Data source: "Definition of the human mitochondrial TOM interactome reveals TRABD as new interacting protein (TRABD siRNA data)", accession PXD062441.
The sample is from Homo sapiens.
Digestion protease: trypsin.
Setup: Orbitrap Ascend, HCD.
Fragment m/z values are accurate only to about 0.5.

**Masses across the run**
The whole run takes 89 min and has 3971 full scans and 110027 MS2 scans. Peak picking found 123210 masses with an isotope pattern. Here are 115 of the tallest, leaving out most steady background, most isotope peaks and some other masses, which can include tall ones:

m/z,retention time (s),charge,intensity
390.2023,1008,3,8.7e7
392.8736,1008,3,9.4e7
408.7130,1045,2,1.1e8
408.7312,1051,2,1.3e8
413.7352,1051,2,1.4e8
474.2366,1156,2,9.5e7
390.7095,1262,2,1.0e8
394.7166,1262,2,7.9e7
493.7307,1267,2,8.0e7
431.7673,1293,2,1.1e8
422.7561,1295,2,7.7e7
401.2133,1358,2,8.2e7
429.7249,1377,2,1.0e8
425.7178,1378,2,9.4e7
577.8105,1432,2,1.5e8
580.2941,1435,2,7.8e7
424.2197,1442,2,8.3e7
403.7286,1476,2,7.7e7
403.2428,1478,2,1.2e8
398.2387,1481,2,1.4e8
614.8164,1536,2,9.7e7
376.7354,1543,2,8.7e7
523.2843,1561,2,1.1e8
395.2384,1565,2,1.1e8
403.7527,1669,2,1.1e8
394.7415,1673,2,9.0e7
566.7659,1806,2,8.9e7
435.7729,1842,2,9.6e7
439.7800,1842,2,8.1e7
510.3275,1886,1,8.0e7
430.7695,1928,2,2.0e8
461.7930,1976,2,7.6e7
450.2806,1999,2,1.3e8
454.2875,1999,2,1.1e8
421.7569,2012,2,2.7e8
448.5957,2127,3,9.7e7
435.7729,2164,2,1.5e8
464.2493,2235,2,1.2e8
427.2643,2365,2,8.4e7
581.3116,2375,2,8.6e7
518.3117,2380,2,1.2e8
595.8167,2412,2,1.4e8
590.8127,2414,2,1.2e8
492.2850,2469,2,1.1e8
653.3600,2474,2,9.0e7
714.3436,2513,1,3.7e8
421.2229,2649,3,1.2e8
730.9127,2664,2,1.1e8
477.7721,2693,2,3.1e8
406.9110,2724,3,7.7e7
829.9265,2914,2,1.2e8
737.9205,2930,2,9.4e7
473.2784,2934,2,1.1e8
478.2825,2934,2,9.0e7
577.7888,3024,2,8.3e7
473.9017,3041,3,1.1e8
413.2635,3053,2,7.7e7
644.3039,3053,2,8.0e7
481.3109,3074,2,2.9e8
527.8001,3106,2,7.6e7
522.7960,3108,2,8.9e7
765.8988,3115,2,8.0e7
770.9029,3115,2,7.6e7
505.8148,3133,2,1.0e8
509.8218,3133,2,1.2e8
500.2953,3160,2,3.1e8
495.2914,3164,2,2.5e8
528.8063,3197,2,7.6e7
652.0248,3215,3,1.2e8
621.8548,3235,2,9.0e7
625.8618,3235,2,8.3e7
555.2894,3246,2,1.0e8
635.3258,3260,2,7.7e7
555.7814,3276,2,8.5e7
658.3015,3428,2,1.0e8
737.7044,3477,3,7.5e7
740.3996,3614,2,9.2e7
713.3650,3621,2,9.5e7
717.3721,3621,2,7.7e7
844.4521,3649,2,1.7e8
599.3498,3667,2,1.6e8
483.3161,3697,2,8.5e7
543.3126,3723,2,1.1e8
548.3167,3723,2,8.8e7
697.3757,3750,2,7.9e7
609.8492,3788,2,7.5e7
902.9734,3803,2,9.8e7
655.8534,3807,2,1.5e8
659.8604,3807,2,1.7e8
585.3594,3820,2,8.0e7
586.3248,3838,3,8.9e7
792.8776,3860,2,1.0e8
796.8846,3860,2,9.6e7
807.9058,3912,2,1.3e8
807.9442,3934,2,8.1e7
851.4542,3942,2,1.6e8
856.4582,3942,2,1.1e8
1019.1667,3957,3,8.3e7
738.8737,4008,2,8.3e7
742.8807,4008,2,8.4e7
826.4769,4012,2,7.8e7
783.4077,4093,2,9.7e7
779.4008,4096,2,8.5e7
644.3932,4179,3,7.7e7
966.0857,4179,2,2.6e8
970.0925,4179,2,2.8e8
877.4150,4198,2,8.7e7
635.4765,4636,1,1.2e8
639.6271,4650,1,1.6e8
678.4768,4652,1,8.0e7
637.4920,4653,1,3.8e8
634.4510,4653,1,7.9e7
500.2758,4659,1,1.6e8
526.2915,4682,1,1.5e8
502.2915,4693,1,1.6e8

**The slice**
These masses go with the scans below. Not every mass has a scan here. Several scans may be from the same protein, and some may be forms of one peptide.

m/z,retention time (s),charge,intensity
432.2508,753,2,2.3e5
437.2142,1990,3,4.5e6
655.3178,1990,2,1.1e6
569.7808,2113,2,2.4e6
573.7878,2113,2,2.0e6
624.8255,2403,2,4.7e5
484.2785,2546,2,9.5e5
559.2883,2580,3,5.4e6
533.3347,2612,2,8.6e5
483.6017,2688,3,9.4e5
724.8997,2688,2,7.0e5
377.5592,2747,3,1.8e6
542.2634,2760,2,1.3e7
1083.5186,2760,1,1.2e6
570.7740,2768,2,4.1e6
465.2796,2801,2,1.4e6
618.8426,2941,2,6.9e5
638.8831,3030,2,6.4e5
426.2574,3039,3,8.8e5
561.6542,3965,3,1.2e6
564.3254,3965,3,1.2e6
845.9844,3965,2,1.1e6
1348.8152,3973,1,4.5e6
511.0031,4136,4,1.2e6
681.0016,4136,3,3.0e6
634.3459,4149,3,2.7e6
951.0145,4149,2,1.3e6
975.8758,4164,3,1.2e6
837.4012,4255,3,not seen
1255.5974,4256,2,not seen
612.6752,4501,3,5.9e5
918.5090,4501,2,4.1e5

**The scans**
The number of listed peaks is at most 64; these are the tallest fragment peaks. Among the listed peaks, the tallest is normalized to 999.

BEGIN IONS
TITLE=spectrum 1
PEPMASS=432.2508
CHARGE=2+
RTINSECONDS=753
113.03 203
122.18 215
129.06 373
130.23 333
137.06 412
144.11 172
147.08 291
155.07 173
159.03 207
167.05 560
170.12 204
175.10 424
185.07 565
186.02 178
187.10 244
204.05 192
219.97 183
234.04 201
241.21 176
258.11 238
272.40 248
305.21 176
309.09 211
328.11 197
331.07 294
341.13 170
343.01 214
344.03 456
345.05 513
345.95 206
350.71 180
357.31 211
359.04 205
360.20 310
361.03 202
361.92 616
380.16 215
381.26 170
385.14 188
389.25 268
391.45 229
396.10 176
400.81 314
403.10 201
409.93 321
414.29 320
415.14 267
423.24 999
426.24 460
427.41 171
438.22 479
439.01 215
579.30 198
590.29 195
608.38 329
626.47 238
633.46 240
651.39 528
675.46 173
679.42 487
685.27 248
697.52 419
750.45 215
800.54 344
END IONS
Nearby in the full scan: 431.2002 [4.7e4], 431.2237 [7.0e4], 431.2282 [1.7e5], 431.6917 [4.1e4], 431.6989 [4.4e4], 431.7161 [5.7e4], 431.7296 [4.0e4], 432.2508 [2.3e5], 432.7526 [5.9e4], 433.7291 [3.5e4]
Candidate: R[Label:13C(6)15N(4)]AAELGAR[Label:13C(6)15N(4)]
Match probability: 0.99
Source protein: Glutathione reductase, mitochondrial (GSR, P00390)
Fragment annotation:
185.07 → y1
426.24 → y4
626.47 → y6
697.52 → y7
309.09 → b3
438.22 → b4
608.38 → b6
679.42 → b7
167.05 → y1-H2O
590.29 → b6-H2O
423.24 → prec-H2O(2+)
427.41 → y4 iso1

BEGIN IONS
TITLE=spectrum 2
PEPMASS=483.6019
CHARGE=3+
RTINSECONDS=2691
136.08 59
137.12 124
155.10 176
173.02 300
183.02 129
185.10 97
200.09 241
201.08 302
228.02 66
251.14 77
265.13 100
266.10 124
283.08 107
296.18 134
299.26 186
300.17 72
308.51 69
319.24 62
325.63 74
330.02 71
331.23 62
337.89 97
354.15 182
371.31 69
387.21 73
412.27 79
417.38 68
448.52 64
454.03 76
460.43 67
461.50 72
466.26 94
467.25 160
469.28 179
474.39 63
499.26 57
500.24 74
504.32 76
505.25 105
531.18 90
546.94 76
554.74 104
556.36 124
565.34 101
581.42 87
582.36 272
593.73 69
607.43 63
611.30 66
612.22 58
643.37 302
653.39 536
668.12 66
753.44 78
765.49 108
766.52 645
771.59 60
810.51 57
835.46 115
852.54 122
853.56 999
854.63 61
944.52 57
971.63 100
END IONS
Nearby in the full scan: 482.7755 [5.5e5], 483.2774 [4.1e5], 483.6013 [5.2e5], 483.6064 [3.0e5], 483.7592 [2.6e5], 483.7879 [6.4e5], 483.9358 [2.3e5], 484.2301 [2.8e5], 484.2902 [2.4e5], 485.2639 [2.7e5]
Candidate: NLLHSLQSSGIGSK[Label:13C(6)15N(2)]
Match probability: 0.99
Source protein: Stalled ribosome sensor GCN1 (GCN1, Q92616)
Fragment annotation:
155.10 → y1
299.26 → y3
412.27 → y4
469.28 → y5
556.36 → y6
643.37 → y7
971.63 → y10
554.74 → y11(2+)
611.30 → y12(2+)
668.12 → y13(2+)
228.02 → b2
565.34 → b5
283.08 → b5(2+)
137.12 → y1-H2O
753.44 → y8-H2O
200.09 → a2

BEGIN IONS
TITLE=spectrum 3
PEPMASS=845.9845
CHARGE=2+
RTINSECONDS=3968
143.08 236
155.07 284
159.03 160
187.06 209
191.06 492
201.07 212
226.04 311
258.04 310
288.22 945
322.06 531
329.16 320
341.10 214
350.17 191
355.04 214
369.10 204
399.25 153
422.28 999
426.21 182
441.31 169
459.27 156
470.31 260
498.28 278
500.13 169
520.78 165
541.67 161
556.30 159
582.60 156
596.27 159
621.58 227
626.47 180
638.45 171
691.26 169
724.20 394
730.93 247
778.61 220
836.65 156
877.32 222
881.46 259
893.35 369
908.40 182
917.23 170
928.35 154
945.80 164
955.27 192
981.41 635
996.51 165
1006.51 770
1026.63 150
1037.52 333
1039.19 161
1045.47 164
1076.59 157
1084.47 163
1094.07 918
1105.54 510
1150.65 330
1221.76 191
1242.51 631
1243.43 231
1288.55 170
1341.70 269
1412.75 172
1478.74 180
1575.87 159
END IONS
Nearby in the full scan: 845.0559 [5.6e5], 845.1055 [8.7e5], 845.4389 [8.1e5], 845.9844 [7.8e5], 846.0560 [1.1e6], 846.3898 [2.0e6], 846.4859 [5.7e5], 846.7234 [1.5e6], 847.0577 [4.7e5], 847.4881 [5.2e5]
Candidate: VLQEALC[Carbamidomethyl]VISGVPGLK[Label:13C(6)15N(2)]
Match probability: 0.99
Source protein: Stalled ribosome sensor GCN1 (GCN1, Q92616)
Fragment annotation:
155.07 → y1
422.28 → y4
778.61 → y8
1037.52 → y10
1150.65 → y11
1221.76 → y12
1478.74 → y14
341.10 → b3
470.31 → b4
1026.63 → b9
730.93 → y14-H2O(2+)
626.47 → a6

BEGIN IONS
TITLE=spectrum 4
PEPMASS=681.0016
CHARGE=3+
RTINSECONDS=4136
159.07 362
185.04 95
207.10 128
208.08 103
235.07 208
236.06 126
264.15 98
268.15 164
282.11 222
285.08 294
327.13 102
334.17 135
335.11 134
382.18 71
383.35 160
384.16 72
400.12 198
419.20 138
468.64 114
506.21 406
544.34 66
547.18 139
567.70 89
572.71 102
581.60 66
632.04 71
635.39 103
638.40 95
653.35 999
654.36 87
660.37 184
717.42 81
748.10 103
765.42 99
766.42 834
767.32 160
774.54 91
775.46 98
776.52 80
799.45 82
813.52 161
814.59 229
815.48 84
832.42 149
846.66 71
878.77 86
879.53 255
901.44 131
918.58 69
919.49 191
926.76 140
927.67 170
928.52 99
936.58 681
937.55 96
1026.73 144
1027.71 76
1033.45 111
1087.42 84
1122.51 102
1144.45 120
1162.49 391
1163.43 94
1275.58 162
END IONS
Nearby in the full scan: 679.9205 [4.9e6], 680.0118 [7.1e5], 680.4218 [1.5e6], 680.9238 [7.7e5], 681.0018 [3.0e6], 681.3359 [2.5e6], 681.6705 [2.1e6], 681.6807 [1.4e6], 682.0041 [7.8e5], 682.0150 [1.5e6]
Candidate: FHDFLGDSWGILFSHPR[Label:13C(6)15N(4)]
Match probability: 0.99
Source protein: Peroxiredoxin-6 (PRDX6, P30041)
Fragment annotation:
185.04 → y1
282.11 → y2
419.20 → y3
506.21 → y4
653.35 → y5
327.13 → y5(2+)
766.42 → y6
879.53 → y7
936.58 → y8
468.64 → y8(2+)
1122.51 → y9
748.10 → y13(2+)
632.04 → y16(3+)
285.08 → b2
400.12 → b3
547.18 → b4
660.37 → b5
717.42 → b6
832.42 → b7
1162.49 → b10
1275.58 → b11
638.40 → b11(2+)
264.15 → y2-H2O
918.58 → y8-H2O
382.18 → b3-H2O
1087.42 → b9-H2O
544.34 → b9-H2O(2+)
1144.45 → b10-H2O
572.71 → b10-H2O(2+)
919.49 → b8 or y8-NH3
159.07 → imm. W
654.36 → y5 iso1
767.32 → y6 iso1
937.55 → y8 iso1
1163.43 → b10 iso1

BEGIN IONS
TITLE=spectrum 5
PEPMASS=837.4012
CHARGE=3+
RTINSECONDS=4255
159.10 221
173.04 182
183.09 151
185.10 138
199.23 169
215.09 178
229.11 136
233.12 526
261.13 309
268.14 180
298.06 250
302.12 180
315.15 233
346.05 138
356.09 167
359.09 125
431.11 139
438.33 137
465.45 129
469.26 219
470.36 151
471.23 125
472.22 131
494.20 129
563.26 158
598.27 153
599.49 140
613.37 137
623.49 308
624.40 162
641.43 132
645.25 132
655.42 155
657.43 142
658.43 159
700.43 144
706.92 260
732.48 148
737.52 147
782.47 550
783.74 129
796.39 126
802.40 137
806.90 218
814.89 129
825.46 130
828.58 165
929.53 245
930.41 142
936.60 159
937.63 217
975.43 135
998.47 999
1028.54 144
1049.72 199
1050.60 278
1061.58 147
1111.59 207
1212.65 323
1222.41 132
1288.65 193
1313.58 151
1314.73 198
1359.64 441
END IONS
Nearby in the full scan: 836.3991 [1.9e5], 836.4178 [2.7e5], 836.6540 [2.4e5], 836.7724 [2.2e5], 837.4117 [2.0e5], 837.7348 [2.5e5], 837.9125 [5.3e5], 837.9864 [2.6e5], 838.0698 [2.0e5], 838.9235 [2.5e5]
Candidate: WDLPLSDMYTPYVFPSENGLR[Label:13C(6)15N(4)]
Match probability: 0.90
Source protein: Beta-galactosidase (lacZ, P00722, Escherichia coli)
Fragment annotation:
185.10 → y1
469.26 → y4
598.27 → y5
782.47 → y7
929.53 → y8
465.45 → y8(2+)
1028.54 → y9
1288.65 → y11
302.12 → b2
1222.41 → b10
494.20 → b4-H2O
159.10 → imm. W
930.41 → y8 iso1

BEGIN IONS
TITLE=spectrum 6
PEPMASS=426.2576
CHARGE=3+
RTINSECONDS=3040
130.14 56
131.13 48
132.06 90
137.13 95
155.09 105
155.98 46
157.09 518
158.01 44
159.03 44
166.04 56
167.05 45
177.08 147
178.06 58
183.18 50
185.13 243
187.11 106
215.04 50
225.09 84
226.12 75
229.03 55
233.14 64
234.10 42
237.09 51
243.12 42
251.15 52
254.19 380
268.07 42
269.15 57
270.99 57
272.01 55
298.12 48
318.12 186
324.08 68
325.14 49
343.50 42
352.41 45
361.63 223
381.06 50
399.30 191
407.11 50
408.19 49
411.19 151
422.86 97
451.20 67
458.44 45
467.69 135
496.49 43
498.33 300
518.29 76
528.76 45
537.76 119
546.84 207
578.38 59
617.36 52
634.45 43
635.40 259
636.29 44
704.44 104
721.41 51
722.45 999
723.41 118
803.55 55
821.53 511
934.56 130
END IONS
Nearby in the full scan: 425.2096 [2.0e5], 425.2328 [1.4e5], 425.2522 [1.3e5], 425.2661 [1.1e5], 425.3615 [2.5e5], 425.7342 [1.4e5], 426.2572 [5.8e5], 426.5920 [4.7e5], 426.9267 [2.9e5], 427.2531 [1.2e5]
Candidate: ALGTLVSHVTLR[Label:13C(6)15N(4)]
Match probability: 0.99
Source protein: Stalled ribosome sensor GCN1 (GCN1, Q92616)
Fragment annotation:
298.12 → y2
399.30 → y3
498.33 → y4
635.40 → y5
318.12 → y5(2+)
722.45 → y6
361.63 → y6(2+)
821.53 → y7
411.19 → y7(2+)
934.56 → y8
467.69 → y8(2+)
518.29 → y9(2+)
617.36 → y5-H2O
704.44 → y6-H2O
225.09 → b3-NH3
157.09 → a2
185.13 → y1 or b2
537.76 → b11-H2O(2+) or y10-H2O(2+)
546.84 → y10(2+) or b11(2+)
636.29 → y5 iso1
723.41 → y6 iso1

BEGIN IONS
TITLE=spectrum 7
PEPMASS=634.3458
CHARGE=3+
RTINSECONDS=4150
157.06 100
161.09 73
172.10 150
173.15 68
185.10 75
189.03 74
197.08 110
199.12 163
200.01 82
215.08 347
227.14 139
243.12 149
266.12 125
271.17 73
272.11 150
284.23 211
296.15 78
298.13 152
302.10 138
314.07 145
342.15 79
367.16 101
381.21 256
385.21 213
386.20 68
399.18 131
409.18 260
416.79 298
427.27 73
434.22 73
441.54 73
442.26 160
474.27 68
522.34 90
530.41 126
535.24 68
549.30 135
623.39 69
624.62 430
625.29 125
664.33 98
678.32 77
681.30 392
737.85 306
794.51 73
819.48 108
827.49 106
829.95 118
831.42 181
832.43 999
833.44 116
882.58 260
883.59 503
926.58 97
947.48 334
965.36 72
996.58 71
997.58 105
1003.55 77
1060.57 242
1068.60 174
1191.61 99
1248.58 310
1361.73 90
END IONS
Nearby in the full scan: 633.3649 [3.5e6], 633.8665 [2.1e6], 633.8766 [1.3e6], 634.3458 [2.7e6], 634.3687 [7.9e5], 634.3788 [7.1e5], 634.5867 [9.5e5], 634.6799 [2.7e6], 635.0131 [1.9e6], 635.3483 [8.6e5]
Candidate: ELAILLGMLDPAEK[Label:13C(6)15N(2)]DEK[Label:13C(6)15N(2)]
Match probability: 0.99
Source protein: Peroxiredoxin-6 (PRDX6, P30041)
Fragment annotation:
284.23 → y2
399.18 → y3
664.33 → y5
832.43 → y7
947.48 → y8
474.27 → y8(2+)
1060.57 → y9
1191.61 → y10
1248.58 → y11
624.62 → y11(2+)
1361.73 → y12
681.30 → y12(2+)
737.85 → y13(2+)
794.51 → y14(2+)
829.95 → y15(2+)
243.12 → b2
314.07 → b3
427.27 → b4
266.12 → y2-H2O
381.21 → y3-H2O
296.15 → b3-H2O
409.18 → b4-H2O
522.34 → b5-H2O
215.08 → a2
416.79 → y7(2+) or y11(3+)
833.44 → y7 iso1

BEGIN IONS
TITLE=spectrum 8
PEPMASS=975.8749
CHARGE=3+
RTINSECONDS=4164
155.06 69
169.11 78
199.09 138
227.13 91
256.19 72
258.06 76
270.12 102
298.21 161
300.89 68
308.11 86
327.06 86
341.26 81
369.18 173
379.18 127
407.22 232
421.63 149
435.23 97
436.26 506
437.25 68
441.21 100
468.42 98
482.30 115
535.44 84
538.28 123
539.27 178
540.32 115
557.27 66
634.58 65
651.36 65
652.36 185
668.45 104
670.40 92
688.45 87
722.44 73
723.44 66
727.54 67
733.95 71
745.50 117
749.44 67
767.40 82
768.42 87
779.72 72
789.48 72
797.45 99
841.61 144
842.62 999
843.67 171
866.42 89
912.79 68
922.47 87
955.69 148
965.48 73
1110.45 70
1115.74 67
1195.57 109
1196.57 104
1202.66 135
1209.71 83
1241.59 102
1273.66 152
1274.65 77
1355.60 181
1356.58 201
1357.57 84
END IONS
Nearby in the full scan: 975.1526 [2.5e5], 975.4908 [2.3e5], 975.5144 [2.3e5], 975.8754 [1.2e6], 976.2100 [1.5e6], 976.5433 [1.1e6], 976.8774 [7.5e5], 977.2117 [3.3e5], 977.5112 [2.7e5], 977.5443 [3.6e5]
Candidate: LIAALSTPSQQVQESVASC[Carbamidomethyl]LPPLVPAIK[Label:13C(6)15N(2)]
Match probability: 0.99
Source protein: Stalled ribosome sensor GCN1 (GCN1, Q92616)
Fragment annotation:
155.06 → y1
436.26 → y4
535.44 → y5
745.50 → y7
842.62 → y8
955.69 → y9
1115.74 → y10
1202.66 → y11
1273.66 → y12
227.13 → b2
298.21 → b3
369.18 → b4
482.30 → b5
670.40 → b7
767.40 → b8
1110.45 → b11
1209.71 → b12
733.95 → b14(2+)
727.54 → y7-H2O
652.36 → b7-H2O
749.44 → b8-H2O
965.48 → b10-NH3
768.42 → b15-H2O(2+)
199.09 → a2
270.12 → a3
341.26 → a4
437.25 → y4 iso1
843.67 → y8 iso1
1274.65 → y12 iso1

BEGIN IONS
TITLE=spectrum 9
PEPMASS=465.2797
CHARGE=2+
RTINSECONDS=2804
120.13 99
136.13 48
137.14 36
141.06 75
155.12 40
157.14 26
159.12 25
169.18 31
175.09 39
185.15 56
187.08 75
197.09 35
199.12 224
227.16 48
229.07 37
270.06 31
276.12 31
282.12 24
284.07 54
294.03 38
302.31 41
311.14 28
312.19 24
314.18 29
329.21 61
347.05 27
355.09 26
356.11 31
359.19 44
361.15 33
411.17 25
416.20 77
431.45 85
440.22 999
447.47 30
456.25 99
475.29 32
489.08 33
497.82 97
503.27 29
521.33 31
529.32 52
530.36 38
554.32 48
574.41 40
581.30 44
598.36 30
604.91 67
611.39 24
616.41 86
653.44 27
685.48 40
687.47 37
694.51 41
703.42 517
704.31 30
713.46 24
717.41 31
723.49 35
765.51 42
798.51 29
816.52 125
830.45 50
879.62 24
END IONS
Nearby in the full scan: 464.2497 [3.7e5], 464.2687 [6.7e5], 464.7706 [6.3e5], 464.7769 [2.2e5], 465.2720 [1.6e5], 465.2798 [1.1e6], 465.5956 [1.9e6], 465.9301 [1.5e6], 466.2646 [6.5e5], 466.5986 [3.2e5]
Candidate: LLSSLGGFK[Label:13C(6)15N(2)]
Match probability: 0.99
Source protein: Stalled ribosome sensor GCN1 (GCN1, Q92616)
Fragment annotation:
155.12 → y1
302.31 → y2
359.19 → y3
416.20 → y4
529.32 → y5
616.41 → y6
703.42 → y7
816.52 → y8
227.16 → b2
314.18 → b3
598.36 → y6-H2O
685.48 → y7-H2O
798.51 → y8-H2O
199.12 → a2
456.25 → prec-H2O(2+)
120.13 → imm. F
704.31 → y7 iso1

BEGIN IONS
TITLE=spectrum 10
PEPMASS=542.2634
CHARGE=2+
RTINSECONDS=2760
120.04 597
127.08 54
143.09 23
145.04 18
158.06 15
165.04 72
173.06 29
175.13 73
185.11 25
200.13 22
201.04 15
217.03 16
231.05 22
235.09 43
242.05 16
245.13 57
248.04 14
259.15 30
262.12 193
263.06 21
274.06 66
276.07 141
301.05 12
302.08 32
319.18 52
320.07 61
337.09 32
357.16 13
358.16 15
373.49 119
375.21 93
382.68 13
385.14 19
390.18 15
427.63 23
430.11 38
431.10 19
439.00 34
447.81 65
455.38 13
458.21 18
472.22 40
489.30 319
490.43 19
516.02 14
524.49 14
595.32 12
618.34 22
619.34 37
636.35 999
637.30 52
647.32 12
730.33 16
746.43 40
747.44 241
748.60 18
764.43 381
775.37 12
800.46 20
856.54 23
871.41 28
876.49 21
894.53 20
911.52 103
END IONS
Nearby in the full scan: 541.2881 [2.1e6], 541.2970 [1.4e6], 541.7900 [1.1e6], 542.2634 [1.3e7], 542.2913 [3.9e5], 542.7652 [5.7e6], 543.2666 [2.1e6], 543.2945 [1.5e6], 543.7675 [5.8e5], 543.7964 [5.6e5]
Candidate: GDFQFNISR
Match probability: 0.99
Source protein: Beta-galactosidase (lacZ, P00722, Escherichia coli)
Fragment annotation:
175.13 → y1
262.12 → y2
375.21 → y3
489.30 → y4
636.35 → y5
764.43 → y6
911.52 → y7
173.06 → b2
320.07 → b3
472.22 → y4-NH3
618.34 → y5-H2O
619.34 → y5-NH3
746.43 → y6-H2O
747.44 → y6-NH3
302.08 → b3-H2O
430.11 → b4-H2O
120.04 → imm. F
490.43 → y4 iso1
637.30 → y5 iso1
748.60 → y6-NH3 iso1

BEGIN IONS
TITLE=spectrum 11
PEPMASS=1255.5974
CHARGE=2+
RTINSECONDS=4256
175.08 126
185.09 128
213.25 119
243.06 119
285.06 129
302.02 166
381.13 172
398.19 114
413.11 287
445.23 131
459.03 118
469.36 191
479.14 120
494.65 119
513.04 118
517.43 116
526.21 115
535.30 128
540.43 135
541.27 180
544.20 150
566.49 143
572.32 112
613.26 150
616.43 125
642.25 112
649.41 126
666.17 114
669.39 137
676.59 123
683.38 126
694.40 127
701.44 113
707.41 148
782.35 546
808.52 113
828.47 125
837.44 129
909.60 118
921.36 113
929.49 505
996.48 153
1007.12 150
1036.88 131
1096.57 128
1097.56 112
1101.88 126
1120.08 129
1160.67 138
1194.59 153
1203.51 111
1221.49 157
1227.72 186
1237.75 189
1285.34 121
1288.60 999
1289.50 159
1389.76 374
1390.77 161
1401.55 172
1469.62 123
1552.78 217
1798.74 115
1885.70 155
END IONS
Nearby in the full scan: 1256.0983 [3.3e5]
The same neutral mass as scan 5, at another charge and at about the same time. Shared peaks include scan 5's b2, y1, y4, y7, y8 and y11.
Candidate: WDLPLSDMYTPYVFPSENGLR[Label:13C(6)15N(4)]
Match probability: 0.99
Source protein: Beta-galactosidase (lacZ, P00722, Escherichia coli)
Fragment annotation:
185.09 → y1
469.36 → y4
782.35 → y7
929.49 → y8
1288.60 → y11
1389.76 → y12
1552.78 → y13
1798.74 → y15
1885.70 → y16
302.02 → b2
694.40 → b6-H2O
1289.50 → y11 iso1
1390.77 → y12 iso1

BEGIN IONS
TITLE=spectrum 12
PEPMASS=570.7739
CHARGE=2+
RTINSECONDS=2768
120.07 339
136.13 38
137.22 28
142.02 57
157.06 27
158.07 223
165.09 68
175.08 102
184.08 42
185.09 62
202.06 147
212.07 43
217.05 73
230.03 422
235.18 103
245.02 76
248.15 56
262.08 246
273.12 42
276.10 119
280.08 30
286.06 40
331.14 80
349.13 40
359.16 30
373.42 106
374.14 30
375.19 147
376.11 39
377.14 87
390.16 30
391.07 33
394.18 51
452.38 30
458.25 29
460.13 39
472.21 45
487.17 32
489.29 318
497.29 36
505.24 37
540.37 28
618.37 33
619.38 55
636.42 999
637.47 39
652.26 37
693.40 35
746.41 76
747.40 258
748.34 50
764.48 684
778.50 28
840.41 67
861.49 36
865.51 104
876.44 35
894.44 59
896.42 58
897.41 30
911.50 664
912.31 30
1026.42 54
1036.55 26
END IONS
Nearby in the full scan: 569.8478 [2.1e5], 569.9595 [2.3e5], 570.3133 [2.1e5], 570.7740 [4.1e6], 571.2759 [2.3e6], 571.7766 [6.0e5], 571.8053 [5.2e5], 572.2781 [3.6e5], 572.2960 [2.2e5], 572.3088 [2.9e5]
Against scan 10, this peptide measures about 57.02 Da heavier. The peaks in common include scan 10's y1, y2, y3, y4, y5, y6 and y7. Shifted by that mass: scan 10's b2 to 230.03, b3 to 377.14.
Candidate: [Carbamidomethyl]-GDFQFNISR
Match probability: 0.85
Other candidates: anything else, 0.15
Source protein: Beta-galactosidase (lacZ, P00722, Escherichia coli)
Fragment annotation:
175.08 → y1
262.08 → y2
375.19 → y3
489.29 → y4
636.42 → y5
764.48 → y6
911.50 → y7
1026.42 → y8
230.03 → b2
377.14 → b3
505.24 → b4
652.26 → b5
157.06 → y1-H2O
158.07 → y1-NH3
472.21 → y4-NH3
618.37 → y5-H2O
619.38 → y5-NH3
746.41 → y6-H2O
747.40 → y6-NH3
894.44 → y7-NH3
212.07 → b2-H2O
359.16 → b3-H2O
487.17 → b4-H2O
202.06 → a2
349.13 → a3
120.07 → imm. F
376.11 → y3 iso1
637.47 → y5 iso1
912.31 → y7 iso1

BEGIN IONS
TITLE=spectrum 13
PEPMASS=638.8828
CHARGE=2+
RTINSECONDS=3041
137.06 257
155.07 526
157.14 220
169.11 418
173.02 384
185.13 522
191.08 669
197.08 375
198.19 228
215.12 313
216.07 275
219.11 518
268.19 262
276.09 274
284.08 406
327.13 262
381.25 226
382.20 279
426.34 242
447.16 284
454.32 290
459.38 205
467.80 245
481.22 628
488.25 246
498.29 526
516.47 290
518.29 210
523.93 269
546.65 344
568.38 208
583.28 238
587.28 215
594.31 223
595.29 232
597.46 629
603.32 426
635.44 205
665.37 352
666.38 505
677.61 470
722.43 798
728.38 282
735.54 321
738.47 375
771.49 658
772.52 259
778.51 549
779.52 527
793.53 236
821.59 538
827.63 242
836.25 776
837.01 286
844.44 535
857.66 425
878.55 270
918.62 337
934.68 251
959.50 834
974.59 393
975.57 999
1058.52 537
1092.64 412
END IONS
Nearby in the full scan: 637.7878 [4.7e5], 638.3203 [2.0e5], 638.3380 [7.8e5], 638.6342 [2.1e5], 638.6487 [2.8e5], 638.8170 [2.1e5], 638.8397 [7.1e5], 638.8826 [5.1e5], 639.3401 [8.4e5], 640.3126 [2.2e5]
Same neutral mass as scan 6, at another charge and at about the same time. Shared peaks include scan 6's y4, y5, y6, y7, y8, y8(2+) and y9(2+).
Candidate: ALGTLVSHVTLR[Label:13C(6)15N(4)]
Match probability: 0.99
Source protein: Stalled ribosome sensor GCN1 (GCN1, Q92616)
Fragment annotation:
498.29 → y4
635.44 → y5
722.43 → y6
821.59 → y7
934.68 → y8
467.80 → y8(2+)
518.29 → y9(2+)
1092.64 → y10
603.32 → y11(2+)
878.55 → b9
381.25 → y3-H2O
382.20 → y3-NH3
594.31 → y11-H2O(2+)
157.14 → a2
185.13 → y1 or b2

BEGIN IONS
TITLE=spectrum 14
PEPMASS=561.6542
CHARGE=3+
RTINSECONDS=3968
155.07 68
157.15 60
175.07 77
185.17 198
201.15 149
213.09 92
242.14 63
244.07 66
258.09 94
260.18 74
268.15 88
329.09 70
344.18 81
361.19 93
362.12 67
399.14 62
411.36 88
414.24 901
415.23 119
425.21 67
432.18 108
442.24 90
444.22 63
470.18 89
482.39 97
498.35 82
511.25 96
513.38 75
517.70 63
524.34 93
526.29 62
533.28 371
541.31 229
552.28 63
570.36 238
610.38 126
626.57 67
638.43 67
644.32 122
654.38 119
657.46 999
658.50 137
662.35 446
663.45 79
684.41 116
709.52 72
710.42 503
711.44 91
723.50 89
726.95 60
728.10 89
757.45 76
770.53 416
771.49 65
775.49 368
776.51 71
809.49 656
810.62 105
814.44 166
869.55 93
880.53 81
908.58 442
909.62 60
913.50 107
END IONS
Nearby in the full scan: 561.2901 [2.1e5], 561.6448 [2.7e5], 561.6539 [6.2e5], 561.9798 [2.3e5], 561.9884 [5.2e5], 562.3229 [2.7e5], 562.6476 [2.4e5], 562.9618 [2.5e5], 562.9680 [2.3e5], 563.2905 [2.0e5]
Compared with scan 3, this peptide measures about 8.01 Da lighter. The peaks in common include scan 3's b4. Moved by the same mass: scan 3's y4 to 414.24, y8 to 770.53.
Candidate: VLQEALC[Carbamidomethyl]VISGVPGLK
Match probability: 0.99
Source protein: Stalled ribosome sensor GCN1 (GCN1, Q92616)
Fragment annotation:
260.18 → y2
414.24 → y4
513.38 → y5
570.36 → y6
657.46 → y7
770.53 → y8
869.55 → y9
213.09 → b2
470.18 → b4
541.31 → b5
654.38 → b6
814.44 → b7
913.50 → b8
242.14 → y2-H2O
552.28 → y6-H2O
726.95 → y14-H2O(2+)
524.34 → b5-NH3
185.17 → a2
442.24 → a4
415.23 → y4 iso1
658.50 → y7 iso1
771.49 → y8 iso1

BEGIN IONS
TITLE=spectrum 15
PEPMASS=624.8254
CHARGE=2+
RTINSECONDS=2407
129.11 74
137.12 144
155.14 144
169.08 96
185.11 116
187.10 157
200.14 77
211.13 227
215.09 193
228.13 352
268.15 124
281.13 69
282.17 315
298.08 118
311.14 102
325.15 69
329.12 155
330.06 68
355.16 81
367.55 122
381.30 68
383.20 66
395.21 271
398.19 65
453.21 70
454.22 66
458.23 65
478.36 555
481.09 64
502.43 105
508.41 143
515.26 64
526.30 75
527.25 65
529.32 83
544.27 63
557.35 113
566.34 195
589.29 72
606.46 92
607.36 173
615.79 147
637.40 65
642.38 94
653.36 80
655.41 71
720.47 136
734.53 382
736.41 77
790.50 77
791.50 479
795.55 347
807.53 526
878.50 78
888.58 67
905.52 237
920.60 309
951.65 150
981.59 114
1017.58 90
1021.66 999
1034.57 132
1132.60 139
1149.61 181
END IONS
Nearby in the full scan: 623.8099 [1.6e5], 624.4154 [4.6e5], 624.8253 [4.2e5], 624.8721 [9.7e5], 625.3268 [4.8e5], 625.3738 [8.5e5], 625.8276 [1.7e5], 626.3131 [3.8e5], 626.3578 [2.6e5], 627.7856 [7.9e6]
Candidate: VDENGPELLPR[Label:13C(6)15N(4)]
Match probability: 0.99
Source protein: Stalled ribosome sensor GCN1 (GCN1, Q92616)
Fragment annotation:
185.11 → y1
282.17 → y2
395.21 → y3
508.41 → y4
637.40 → y5
734.53 → y6
791.50 → y7
905.52 → y8
453.21 → y8(2+)
1034.57 → y9
1149.61 → y10
215.09 → b2
458.23 → b4
515.26 → b5
888.58 → y8-NH3
1017.58 → y9-NH3
1132.60 → y10-NH3
566.34 → y10-H2O(2+)
187.10 → a2
615.79 → prec-H2O(2+)

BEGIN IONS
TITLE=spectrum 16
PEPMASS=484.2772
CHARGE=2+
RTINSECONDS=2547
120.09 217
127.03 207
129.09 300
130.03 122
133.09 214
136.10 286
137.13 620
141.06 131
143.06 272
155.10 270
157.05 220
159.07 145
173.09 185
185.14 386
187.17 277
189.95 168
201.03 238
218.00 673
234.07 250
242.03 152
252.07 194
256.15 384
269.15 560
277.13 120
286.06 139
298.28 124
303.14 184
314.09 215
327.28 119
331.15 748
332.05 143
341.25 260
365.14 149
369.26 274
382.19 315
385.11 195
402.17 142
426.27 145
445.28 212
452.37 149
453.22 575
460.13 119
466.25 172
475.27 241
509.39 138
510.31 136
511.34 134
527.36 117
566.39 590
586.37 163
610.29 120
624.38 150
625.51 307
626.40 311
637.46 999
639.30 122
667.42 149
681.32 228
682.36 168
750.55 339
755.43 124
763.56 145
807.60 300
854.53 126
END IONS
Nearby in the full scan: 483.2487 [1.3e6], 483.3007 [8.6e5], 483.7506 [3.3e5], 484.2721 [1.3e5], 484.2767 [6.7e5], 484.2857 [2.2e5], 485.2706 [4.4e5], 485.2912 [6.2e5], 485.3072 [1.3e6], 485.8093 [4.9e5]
Candidate: C[Carbamidomethyl]GLALALNK[Label:13C(6)15N(2)]
Match probability: 0.99
Source protein: Stalled ribosome sensor GCN1 (GCN1, Q92616)
Fragment annotation:
155.10 → y1
269.15 → y2
382.19 → y3
453.22 → y4
566.39 → y5
637.46 → y6
750.55 → y7
807.60 → y8
218.00 → b2
331.15 → b3
402.17 → b4
586.37 → b6
137.13 → y1-H2O
681.32 → b7-H2O
133.09 → a1
189.95 → a2
303.14 → a3
475.27 → prec-H2O(2+)

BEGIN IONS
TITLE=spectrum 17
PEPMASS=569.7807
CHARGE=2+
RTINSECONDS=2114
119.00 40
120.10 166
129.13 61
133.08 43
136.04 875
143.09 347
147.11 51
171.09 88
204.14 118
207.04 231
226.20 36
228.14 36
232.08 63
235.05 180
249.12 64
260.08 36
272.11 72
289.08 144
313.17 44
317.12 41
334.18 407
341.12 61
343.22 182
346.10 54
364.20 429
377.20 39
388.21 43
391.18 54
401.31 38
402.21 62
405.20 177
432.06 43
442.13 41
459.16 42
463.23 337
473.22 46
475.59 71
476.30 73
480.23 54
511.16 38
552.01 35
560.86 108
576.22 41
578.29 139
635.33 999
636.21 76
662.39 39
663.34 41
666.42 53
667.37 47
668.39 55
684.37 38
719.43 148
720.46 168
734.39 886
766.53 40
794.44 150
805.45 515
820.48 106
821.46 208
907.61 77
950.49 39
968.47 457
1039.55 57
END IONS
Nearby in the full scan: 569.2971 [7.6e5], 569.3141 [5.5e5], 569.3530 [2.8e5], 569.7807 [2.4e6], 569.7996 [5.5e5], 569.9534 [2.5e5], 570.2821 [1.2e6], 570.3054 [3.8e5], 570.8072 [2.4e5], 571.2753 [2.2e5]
Candidate: GIYAVGDVC[Carbamidomethyl]GK
Match probability: 0.99
Source protein: Glutathione reductase, mitochondrial (GSR, P00390)
Fragment annotation:
147.11 → y1
204.14 → y2
364.20 → y3
463.23 → y4
578.29 → y5
635.33 → y6
734.39 → y7
805.45 → y8
968.47 → y9
171.09 → b2
334.18 → b3
405.20 → b4
129.13 → y1-H2O
346.10 → y3-H2O
950.49 → y9-H2O
143.09 → a2
377.20 → a4
560.86 → prec-H2O(2+)
136.04 → imm. Y
636.21 → y6 iso1

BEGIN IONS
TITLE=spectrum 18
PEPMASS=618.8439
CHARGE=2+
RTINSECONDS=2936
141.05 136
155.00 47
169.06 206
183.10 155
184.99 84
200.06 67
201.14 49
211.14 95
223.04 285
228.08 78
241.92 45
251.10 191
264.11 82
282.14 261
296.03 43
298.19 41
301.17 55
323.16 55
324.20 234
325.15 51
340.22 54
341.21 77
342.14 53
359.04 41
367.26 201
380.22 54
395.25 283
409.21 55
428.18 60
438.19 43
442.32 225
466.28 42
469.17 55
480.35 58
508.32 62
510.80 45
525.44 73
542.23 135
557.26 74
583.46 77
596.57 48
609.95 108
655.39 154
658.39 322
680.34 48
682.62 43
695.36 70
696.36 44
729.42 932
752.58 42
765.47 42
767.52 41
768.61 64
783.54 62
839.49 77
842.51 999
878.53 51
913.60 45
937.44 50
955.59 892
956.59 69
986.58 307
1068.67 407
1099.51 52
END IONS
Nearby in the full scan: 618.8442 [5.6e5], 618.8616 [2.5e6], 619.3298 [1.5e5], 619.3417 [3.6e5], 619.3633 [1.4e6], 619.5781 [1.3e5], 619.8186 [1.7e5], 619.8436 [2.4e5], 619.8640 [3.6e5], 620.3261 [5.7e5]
Candidate: HLFAILGGSEGK[Label:13C(6)15N(2)]
Match probability: 0.99
Source protein: Stalled ribosome sensor GCN1 (GCN1, Q92616)
Fragment annotation:
155.00 → y1
341.21 → y3
428.18 → y4
542.23 → y6
655.39 → y7
839.49 → y9
986.58 → y10
251.10 → b2
469.17 → b4
695.36 → b6
752.58 → b7
323.16 → y3-H2O
324.20 → y3-NH3
380.22 → b3-H2O
878.53 → b9-H2O
223.04 → a2
609.95 → prec-H2O(2+)

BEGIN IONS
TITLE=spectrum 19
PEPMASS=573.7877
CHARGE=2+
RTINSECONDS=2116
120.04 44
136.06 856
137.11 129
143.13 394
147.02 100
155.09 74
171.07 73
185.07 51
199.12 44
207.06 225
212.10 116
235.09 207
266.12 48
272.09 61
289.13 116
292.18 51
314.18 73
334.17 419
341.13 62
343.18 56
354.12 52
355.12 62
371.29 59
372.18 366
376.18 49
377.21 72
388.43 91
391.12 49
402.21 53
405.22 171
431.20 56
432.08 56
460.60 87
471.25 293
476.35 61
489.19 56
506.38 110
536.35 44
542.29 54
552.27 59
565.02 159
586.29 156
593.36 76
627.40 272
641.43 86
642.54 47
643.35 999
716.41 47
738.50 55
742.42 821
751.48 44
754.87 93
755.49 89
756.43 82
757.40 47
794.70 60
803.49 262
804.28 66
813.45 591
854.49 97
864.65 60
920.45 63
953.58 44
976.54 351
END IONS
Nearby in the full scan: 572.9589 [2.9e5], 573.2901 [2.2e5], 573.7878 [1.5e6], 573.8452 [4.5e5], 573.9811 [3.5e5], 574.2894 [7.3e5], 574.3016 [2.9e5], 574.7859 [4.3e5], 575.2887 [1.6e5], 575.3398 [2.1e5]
Relative to scan 17, the neutral mass is about 8.01 Da heavier. Recurring here: that scan's b2, b3 and b4. Moved by the same mass: that scan's y1 to 155.09, y2 to 212.10, y3 to 372.18, y4 to 471.25, y5 to 586.29.
Candidate: GIYAVGDVC[Carbamidomethyl]GK[Label:13C(6)15N(2)]
Match probability: 0.99
Source protein: Glutathione reductase, mitochondrial (GSR, P00390)
Fragment annotation:
155.09 → y1
212.10 → y2
372.18 → y3
471.25 → y4
586.29 → y5
643.35 → y6
742.42 → y7
813.45 → y8
976.54 → y9
171.07 → b2
334.17 → b3
405.22 → b4
354.12 → y3-H2O
355.12 → y3-NH3
143.13 → a2
377.21 → a4
476.35 → a5
565.02 → prec-H2O(2+)
136.06 → imm. Y

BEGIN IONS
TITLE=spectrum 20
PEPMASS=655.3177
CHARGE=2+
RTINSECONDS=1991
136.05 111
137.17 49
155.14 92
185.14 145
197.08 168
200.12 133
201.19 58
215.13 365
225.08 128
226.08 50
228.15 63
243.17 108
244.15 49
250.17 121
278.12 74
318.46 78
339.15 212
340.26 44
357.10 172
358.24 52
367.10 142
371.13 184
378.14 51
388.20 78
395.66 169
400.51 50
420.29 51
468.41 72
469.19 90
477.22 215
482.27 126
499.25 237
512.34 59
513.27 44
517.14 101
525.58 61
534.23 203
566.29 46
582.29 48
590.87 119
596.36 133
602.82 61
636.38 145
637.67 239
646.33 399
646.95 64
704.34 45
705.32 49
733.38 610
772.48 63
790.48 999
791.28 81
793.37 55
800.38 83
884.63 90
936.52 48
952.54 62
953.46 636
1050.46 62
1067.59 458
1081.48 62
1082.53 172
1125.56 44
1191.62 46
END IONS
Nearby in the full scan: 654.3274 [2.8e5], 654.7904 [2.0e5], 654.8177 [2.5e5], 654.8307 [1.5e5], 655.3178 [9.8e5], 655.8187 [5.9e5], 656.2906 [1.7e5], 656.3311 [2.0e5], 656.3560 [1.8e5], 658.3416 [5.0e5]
Candidate: ELNYGPHQWR[Label:13C(6)15N(4)]
Match probability: 0.99
Source protein: Beta-galactosidase (lacZ, P00722, Escherichia coli)
Fragment annotation:
185.14 → y1
371.13 → y2
499.25 → y3
636.38 → y4
733.38 → y5
367.10 → y5(2+)
790.48 → y6
395.66 → y6(2+)
953.46 → y7
477.22 → y7(2+)
1067.59 → y8
534.23 → y8(2+)
590.87 → y9(2+)
243.17 → b2
357.10 → b3
1125.56 → b9
482.27 → y3-NH3
772.48 → y6-H2O
936.52 → y7-NH3
1050.46 → y8-NH3
225.08 → b2-H2O
339.15 → b3-H2O
793.37 → b7-H2O
215.13 → a2
646.33 → prec-H2O(2+)
136.05 → imm. Y
358.24 → b3 iso1
791.28 → y6 iso1

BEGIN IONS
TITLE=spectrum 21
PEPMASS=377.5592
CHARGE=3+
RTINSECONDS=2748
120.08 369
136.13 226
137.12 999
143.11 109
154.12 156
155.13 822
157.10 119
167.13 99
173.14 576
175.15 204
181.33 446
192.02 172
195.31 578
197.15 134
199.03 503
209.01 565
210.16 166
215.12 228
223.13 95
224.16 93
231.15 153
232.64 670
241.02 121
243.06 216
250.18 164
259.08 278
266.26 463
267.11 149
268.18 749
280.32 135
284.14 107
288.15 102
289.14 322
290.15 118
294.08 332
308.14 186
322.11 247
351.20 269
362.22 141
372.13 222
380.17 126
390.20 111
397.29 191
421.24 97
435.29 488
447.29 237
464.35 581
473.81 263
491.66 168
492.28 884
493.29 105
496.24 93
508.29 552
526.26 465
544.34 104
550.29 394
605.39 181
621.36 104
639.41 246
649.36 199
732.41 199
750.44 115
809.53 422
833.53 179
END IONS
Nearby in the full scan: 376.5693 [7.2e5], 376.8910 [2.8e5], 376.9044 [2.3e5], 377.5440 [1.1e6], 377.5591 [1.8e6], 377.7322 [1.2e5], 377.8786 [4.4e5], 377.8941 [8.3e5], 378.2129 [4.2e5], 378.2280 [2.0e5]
Candidate: LAHGLLEELK[Label:13C(6)15N(2)]
Match probability: 0.99
Source protein: Stalled ribosome sensor GCN1 (GCN1, Q92616)
Fragment annotation:
155.13 → y1
268.18 → y2
397.29 → y3
526.26 → y4
639.41 → y5
809.53 → y7
473.81 → y8(2+)
322.11 → b3
492.28 → b5
605.39 → b6
137.12 → y1-H2O
250.18 → y2-H2O
380.17 → y3-NH3
167.13 → b2-H2O
157.10 → a2
351.20 → a4
493.29 → b5 iso1

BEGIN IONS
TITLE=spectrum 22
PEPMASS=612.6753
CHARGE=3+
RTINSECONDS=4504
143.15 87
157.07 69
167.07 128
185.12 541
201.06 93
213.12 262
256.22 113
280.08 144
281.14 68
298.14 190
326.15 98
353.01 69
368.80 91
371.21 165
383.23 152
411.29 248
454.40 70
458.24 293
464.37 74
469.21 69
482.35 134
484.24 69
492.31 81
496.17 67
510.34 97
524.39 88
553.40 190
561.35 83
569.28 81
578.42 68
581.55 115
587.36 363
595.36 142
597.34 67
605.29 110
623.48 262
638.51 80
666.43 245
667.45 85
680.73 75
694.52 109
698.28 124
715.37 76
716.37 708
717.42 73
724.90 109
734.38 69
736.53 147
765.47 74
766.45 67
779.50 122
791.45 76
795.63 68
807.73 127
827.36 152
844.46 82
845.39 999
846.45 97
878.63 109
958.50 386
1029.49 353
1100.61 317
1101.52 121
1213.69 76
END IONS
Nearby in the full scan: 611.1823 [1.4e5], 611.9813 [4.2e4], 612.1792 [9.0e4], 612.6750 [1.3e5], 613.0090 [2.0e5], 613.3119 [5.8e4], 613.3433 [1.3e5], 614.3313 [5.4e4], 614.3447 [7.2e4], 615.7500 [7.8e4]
Candidate: LVLPSLLAALEEESWR[Label:13C(6)15N(4)]
Match probability: 0.99
Source protein: Stalled ribosome sensor GCN1 (GCN1, Q92616)
Fragment annotation:
185.12 → y1
371.21 → y2
458.24 → y3
587.36 → y4
716.37 → y5
845.39 → y6
958.50 → y7
1029.49 → y8
1100.61 → y9
1213.69 → y10
213.12 → b2
326.15 → b3
510.34 → b5
623.48 → b6
736.53 → b7
368.80 → b7(2+)
878.63 → b9
561.35 → b11(2+)
167.07 → y1-H2O
569.28 → y4-H2O
827.36 → y6-H2O
492.31 → b5-H2O
482.35 → a5
698.28 → y5-H2O or y12-H2O(2+)
717.42 → y5 iso1
846.45 → y6 iso1
1101.52 → y9 iso1

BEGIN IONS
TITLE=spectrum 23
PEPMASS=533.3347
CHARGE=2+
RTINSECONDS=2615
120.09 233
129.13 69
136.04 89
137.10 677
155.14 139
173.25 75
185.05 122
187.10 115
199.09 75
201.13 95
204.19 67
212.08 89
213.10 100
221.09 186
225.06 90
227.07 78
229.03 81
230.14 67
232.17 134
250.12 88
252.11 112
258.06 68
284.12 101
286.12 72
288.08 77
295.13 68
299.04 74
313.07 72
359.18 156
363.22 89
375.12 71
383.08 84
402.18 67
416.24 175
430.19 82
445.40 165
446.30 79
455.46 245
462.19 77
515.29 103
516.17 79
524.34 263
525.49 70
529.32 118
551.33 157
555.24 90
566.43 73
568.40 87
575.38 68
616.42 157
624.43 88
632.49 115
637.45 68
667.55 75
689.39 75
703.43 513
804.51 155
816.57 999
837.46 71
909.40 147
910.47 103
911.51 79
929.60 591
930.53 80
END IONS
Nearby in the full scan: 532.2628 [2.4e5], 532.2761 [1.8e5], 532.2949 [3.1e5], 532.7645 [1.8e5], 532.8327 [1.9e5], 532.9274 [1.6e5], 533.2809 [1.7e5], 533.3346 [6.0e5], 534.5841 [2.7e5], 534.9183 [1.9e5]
Relative to scan 9, the neutral mass is about 136.11 Da heavier. The peaks in common include scan 9's y1, y3, y4, y5, y6, y7 and y8. Shifted by that mass: that scan's b2 to 363.22 (b3 here).
Candidate: K[Label:13C(6)15N(2)]LLSSLGGFK[Label:13C(6)15N(2)]
Match probability: 0.99
Source protein: Stalled ribosome sensor GCN1 (GCN1, Q92616)
Fragment annotation:
155.14 → y1
359.18 → y3
416.24 → y4
529.32 → y5
616.42 → y6
703.43 → y7
816.57 → y8
929.60 → y9
250.12 → b2
363.22 → b3
137.10 → y1-H2O
284.12 → y2-H2O
232.17 → b2-H2O
632.49 → b6-H2O
689.39 → b7-H2O
524.34 → prec-H2O(2+)
120.09 → imm. F
930.53 → y9 iso1

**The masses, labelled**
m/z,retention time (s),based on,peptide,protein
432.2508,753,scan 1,R[Label:13C(6)15N(4)]AAELGAR[Label:13C(6)15N(4)],GSR
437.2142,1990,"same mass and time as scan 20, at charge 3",ELNYGPHQWR[Label:13C(6)15N(4)],lacZ
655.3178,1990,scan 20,ELNYGPHQWR[Label:13C(6)15N(4)],lacZ
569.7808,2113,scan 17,GIYAVGDVC[Carbamidomethyl]GK,GSR
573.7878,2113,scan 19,GIYAVGDVC[Carbamidomethyl]GK[Label:13C(6)15N(2)],GSR
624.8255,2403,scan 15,VDENGPELLPR[Label:13C(6)15N(4)],GCN1
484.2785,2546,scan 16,C[Carbamidomethyl]GLALALNK[Label:13C(6)15N(2)],GCN1
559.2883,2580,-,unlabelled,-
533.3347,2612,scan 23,K[Label:13C(6)15N(2)]LLSSLGGFK[Label:13C(6)15N(2)],GCN1
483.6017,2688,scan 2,NLLHSLQSSGIGSK[Label:13C(6)15N(2)],GCN1
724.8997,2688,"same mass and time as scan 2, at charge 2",NLLHSLQSSGIGSK[Label:13C(6)15N(2)],GCN1
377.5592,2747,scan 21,LAHGLLEELK[Label:13C(6)15N(2)],GCN1
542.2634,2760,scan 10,GDFQFNISR,lacZ
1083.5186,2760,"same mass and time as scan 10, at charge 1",GDFQFNISR,lacZ
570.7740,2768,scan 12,[Carbamidomethyl]-GDFQFNISR,lacZ
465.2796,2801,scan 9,LLSSLGGFK[Label:13C(6)15N(2)],GCN1
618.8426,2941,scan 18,HLFAILGGSEGK[Label:13C(6)15N(2)],GCN1
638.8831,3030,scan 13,ALGTLVSHVTLR[Label:13C(6)15N(4)],GCN1
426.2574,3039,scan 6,ALGTLVSHVTLR[Label:13C(6)15N(4)],GCN1
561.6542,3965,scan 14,VLQEALC[Carbamidomethyl]VISGVPGLK,GCN1
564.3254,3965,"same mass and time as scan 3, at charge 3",VLQEALC[Carbamidomethyl]VISGVPGLK[Label:13C(6)15N(2)],GCN1
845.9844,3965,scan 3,VLQEALC[Carbamidomethyl]VISGVPGLK[Label:13C(6)15N(2)],GCN1
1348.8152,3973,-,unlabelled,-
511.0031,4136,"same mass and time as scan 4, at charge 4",FHDFLGDSWGILFSHPR[Label:13C(6)15N(4)],PRDX6
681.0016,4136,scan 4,FHDFLGDSWGILFSHPR[Label:13C(6)15N(4)],PRDX6
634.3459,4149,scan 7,ELAILLGMLDPAEK[Label:13C(6)15N(2)]DEK[Label:13C(6)15N(2)],PRDX6
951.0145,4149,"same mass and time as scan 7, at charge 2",ELAILLGMLDPAEK[Label:13C(6)15N(2)]DEK[Label:13C(6)15N(2)],PRDX6
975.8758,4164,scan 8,LIAALSTPSQQVQESVASC[Carbamidomethyl]LPPLVPAIK[Label:13C(6)15N(2)],GCN1
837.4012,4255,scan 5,WDLPLSDMYTPYVFPSENGLR[Label:13C(6)15N(4)],lacZ
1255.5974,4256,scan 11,WDLPLSDMYTPYVFPSENGLR[Label:13C(6)15N(4)],lacZ
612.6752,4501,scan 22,LVLPSLLAALEEESWR[Label:13C(6)15N(4)],GCN1
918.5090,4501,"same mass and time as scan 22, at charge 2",LVLPSLLAALEEESWR[Label:13C(6)15N(4)],GCN1

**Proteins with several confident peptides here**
- Scans 1, 17 and 19: 2 peptides of Glutathione reductase, mitochondrial (GSR, P00390). These scans cover residues 82-89 and 369-379 of its 522 residues.
- Scans 2, 3, 6, 8, 9, 13, 14, 15, 16, 18, 21, 22 and 23: 11 peptides of Stalled ribosome sensor GCN1 (GCN1, Q92616). These scans cover residues 88-101, 341-352, 590-609, 642-657, 915-926, 1027-1037, 1235-1243, 1344-1371 and 1497-1512 of its 2671 residues.
- Scans 4 and 7: 2 peptides of Peroxiredoxin-6 (PRDX6, P30041). These scans cover residues 25-41 and 109-125 of its 224 residues.
- Scans 5, 10, 11, 12 and 20: 3 peptides of Beta-galactosidase (lacZ, P00722, Escherichia coli). These scans cover residues 919-939 and 944-962 of its 1024 residues.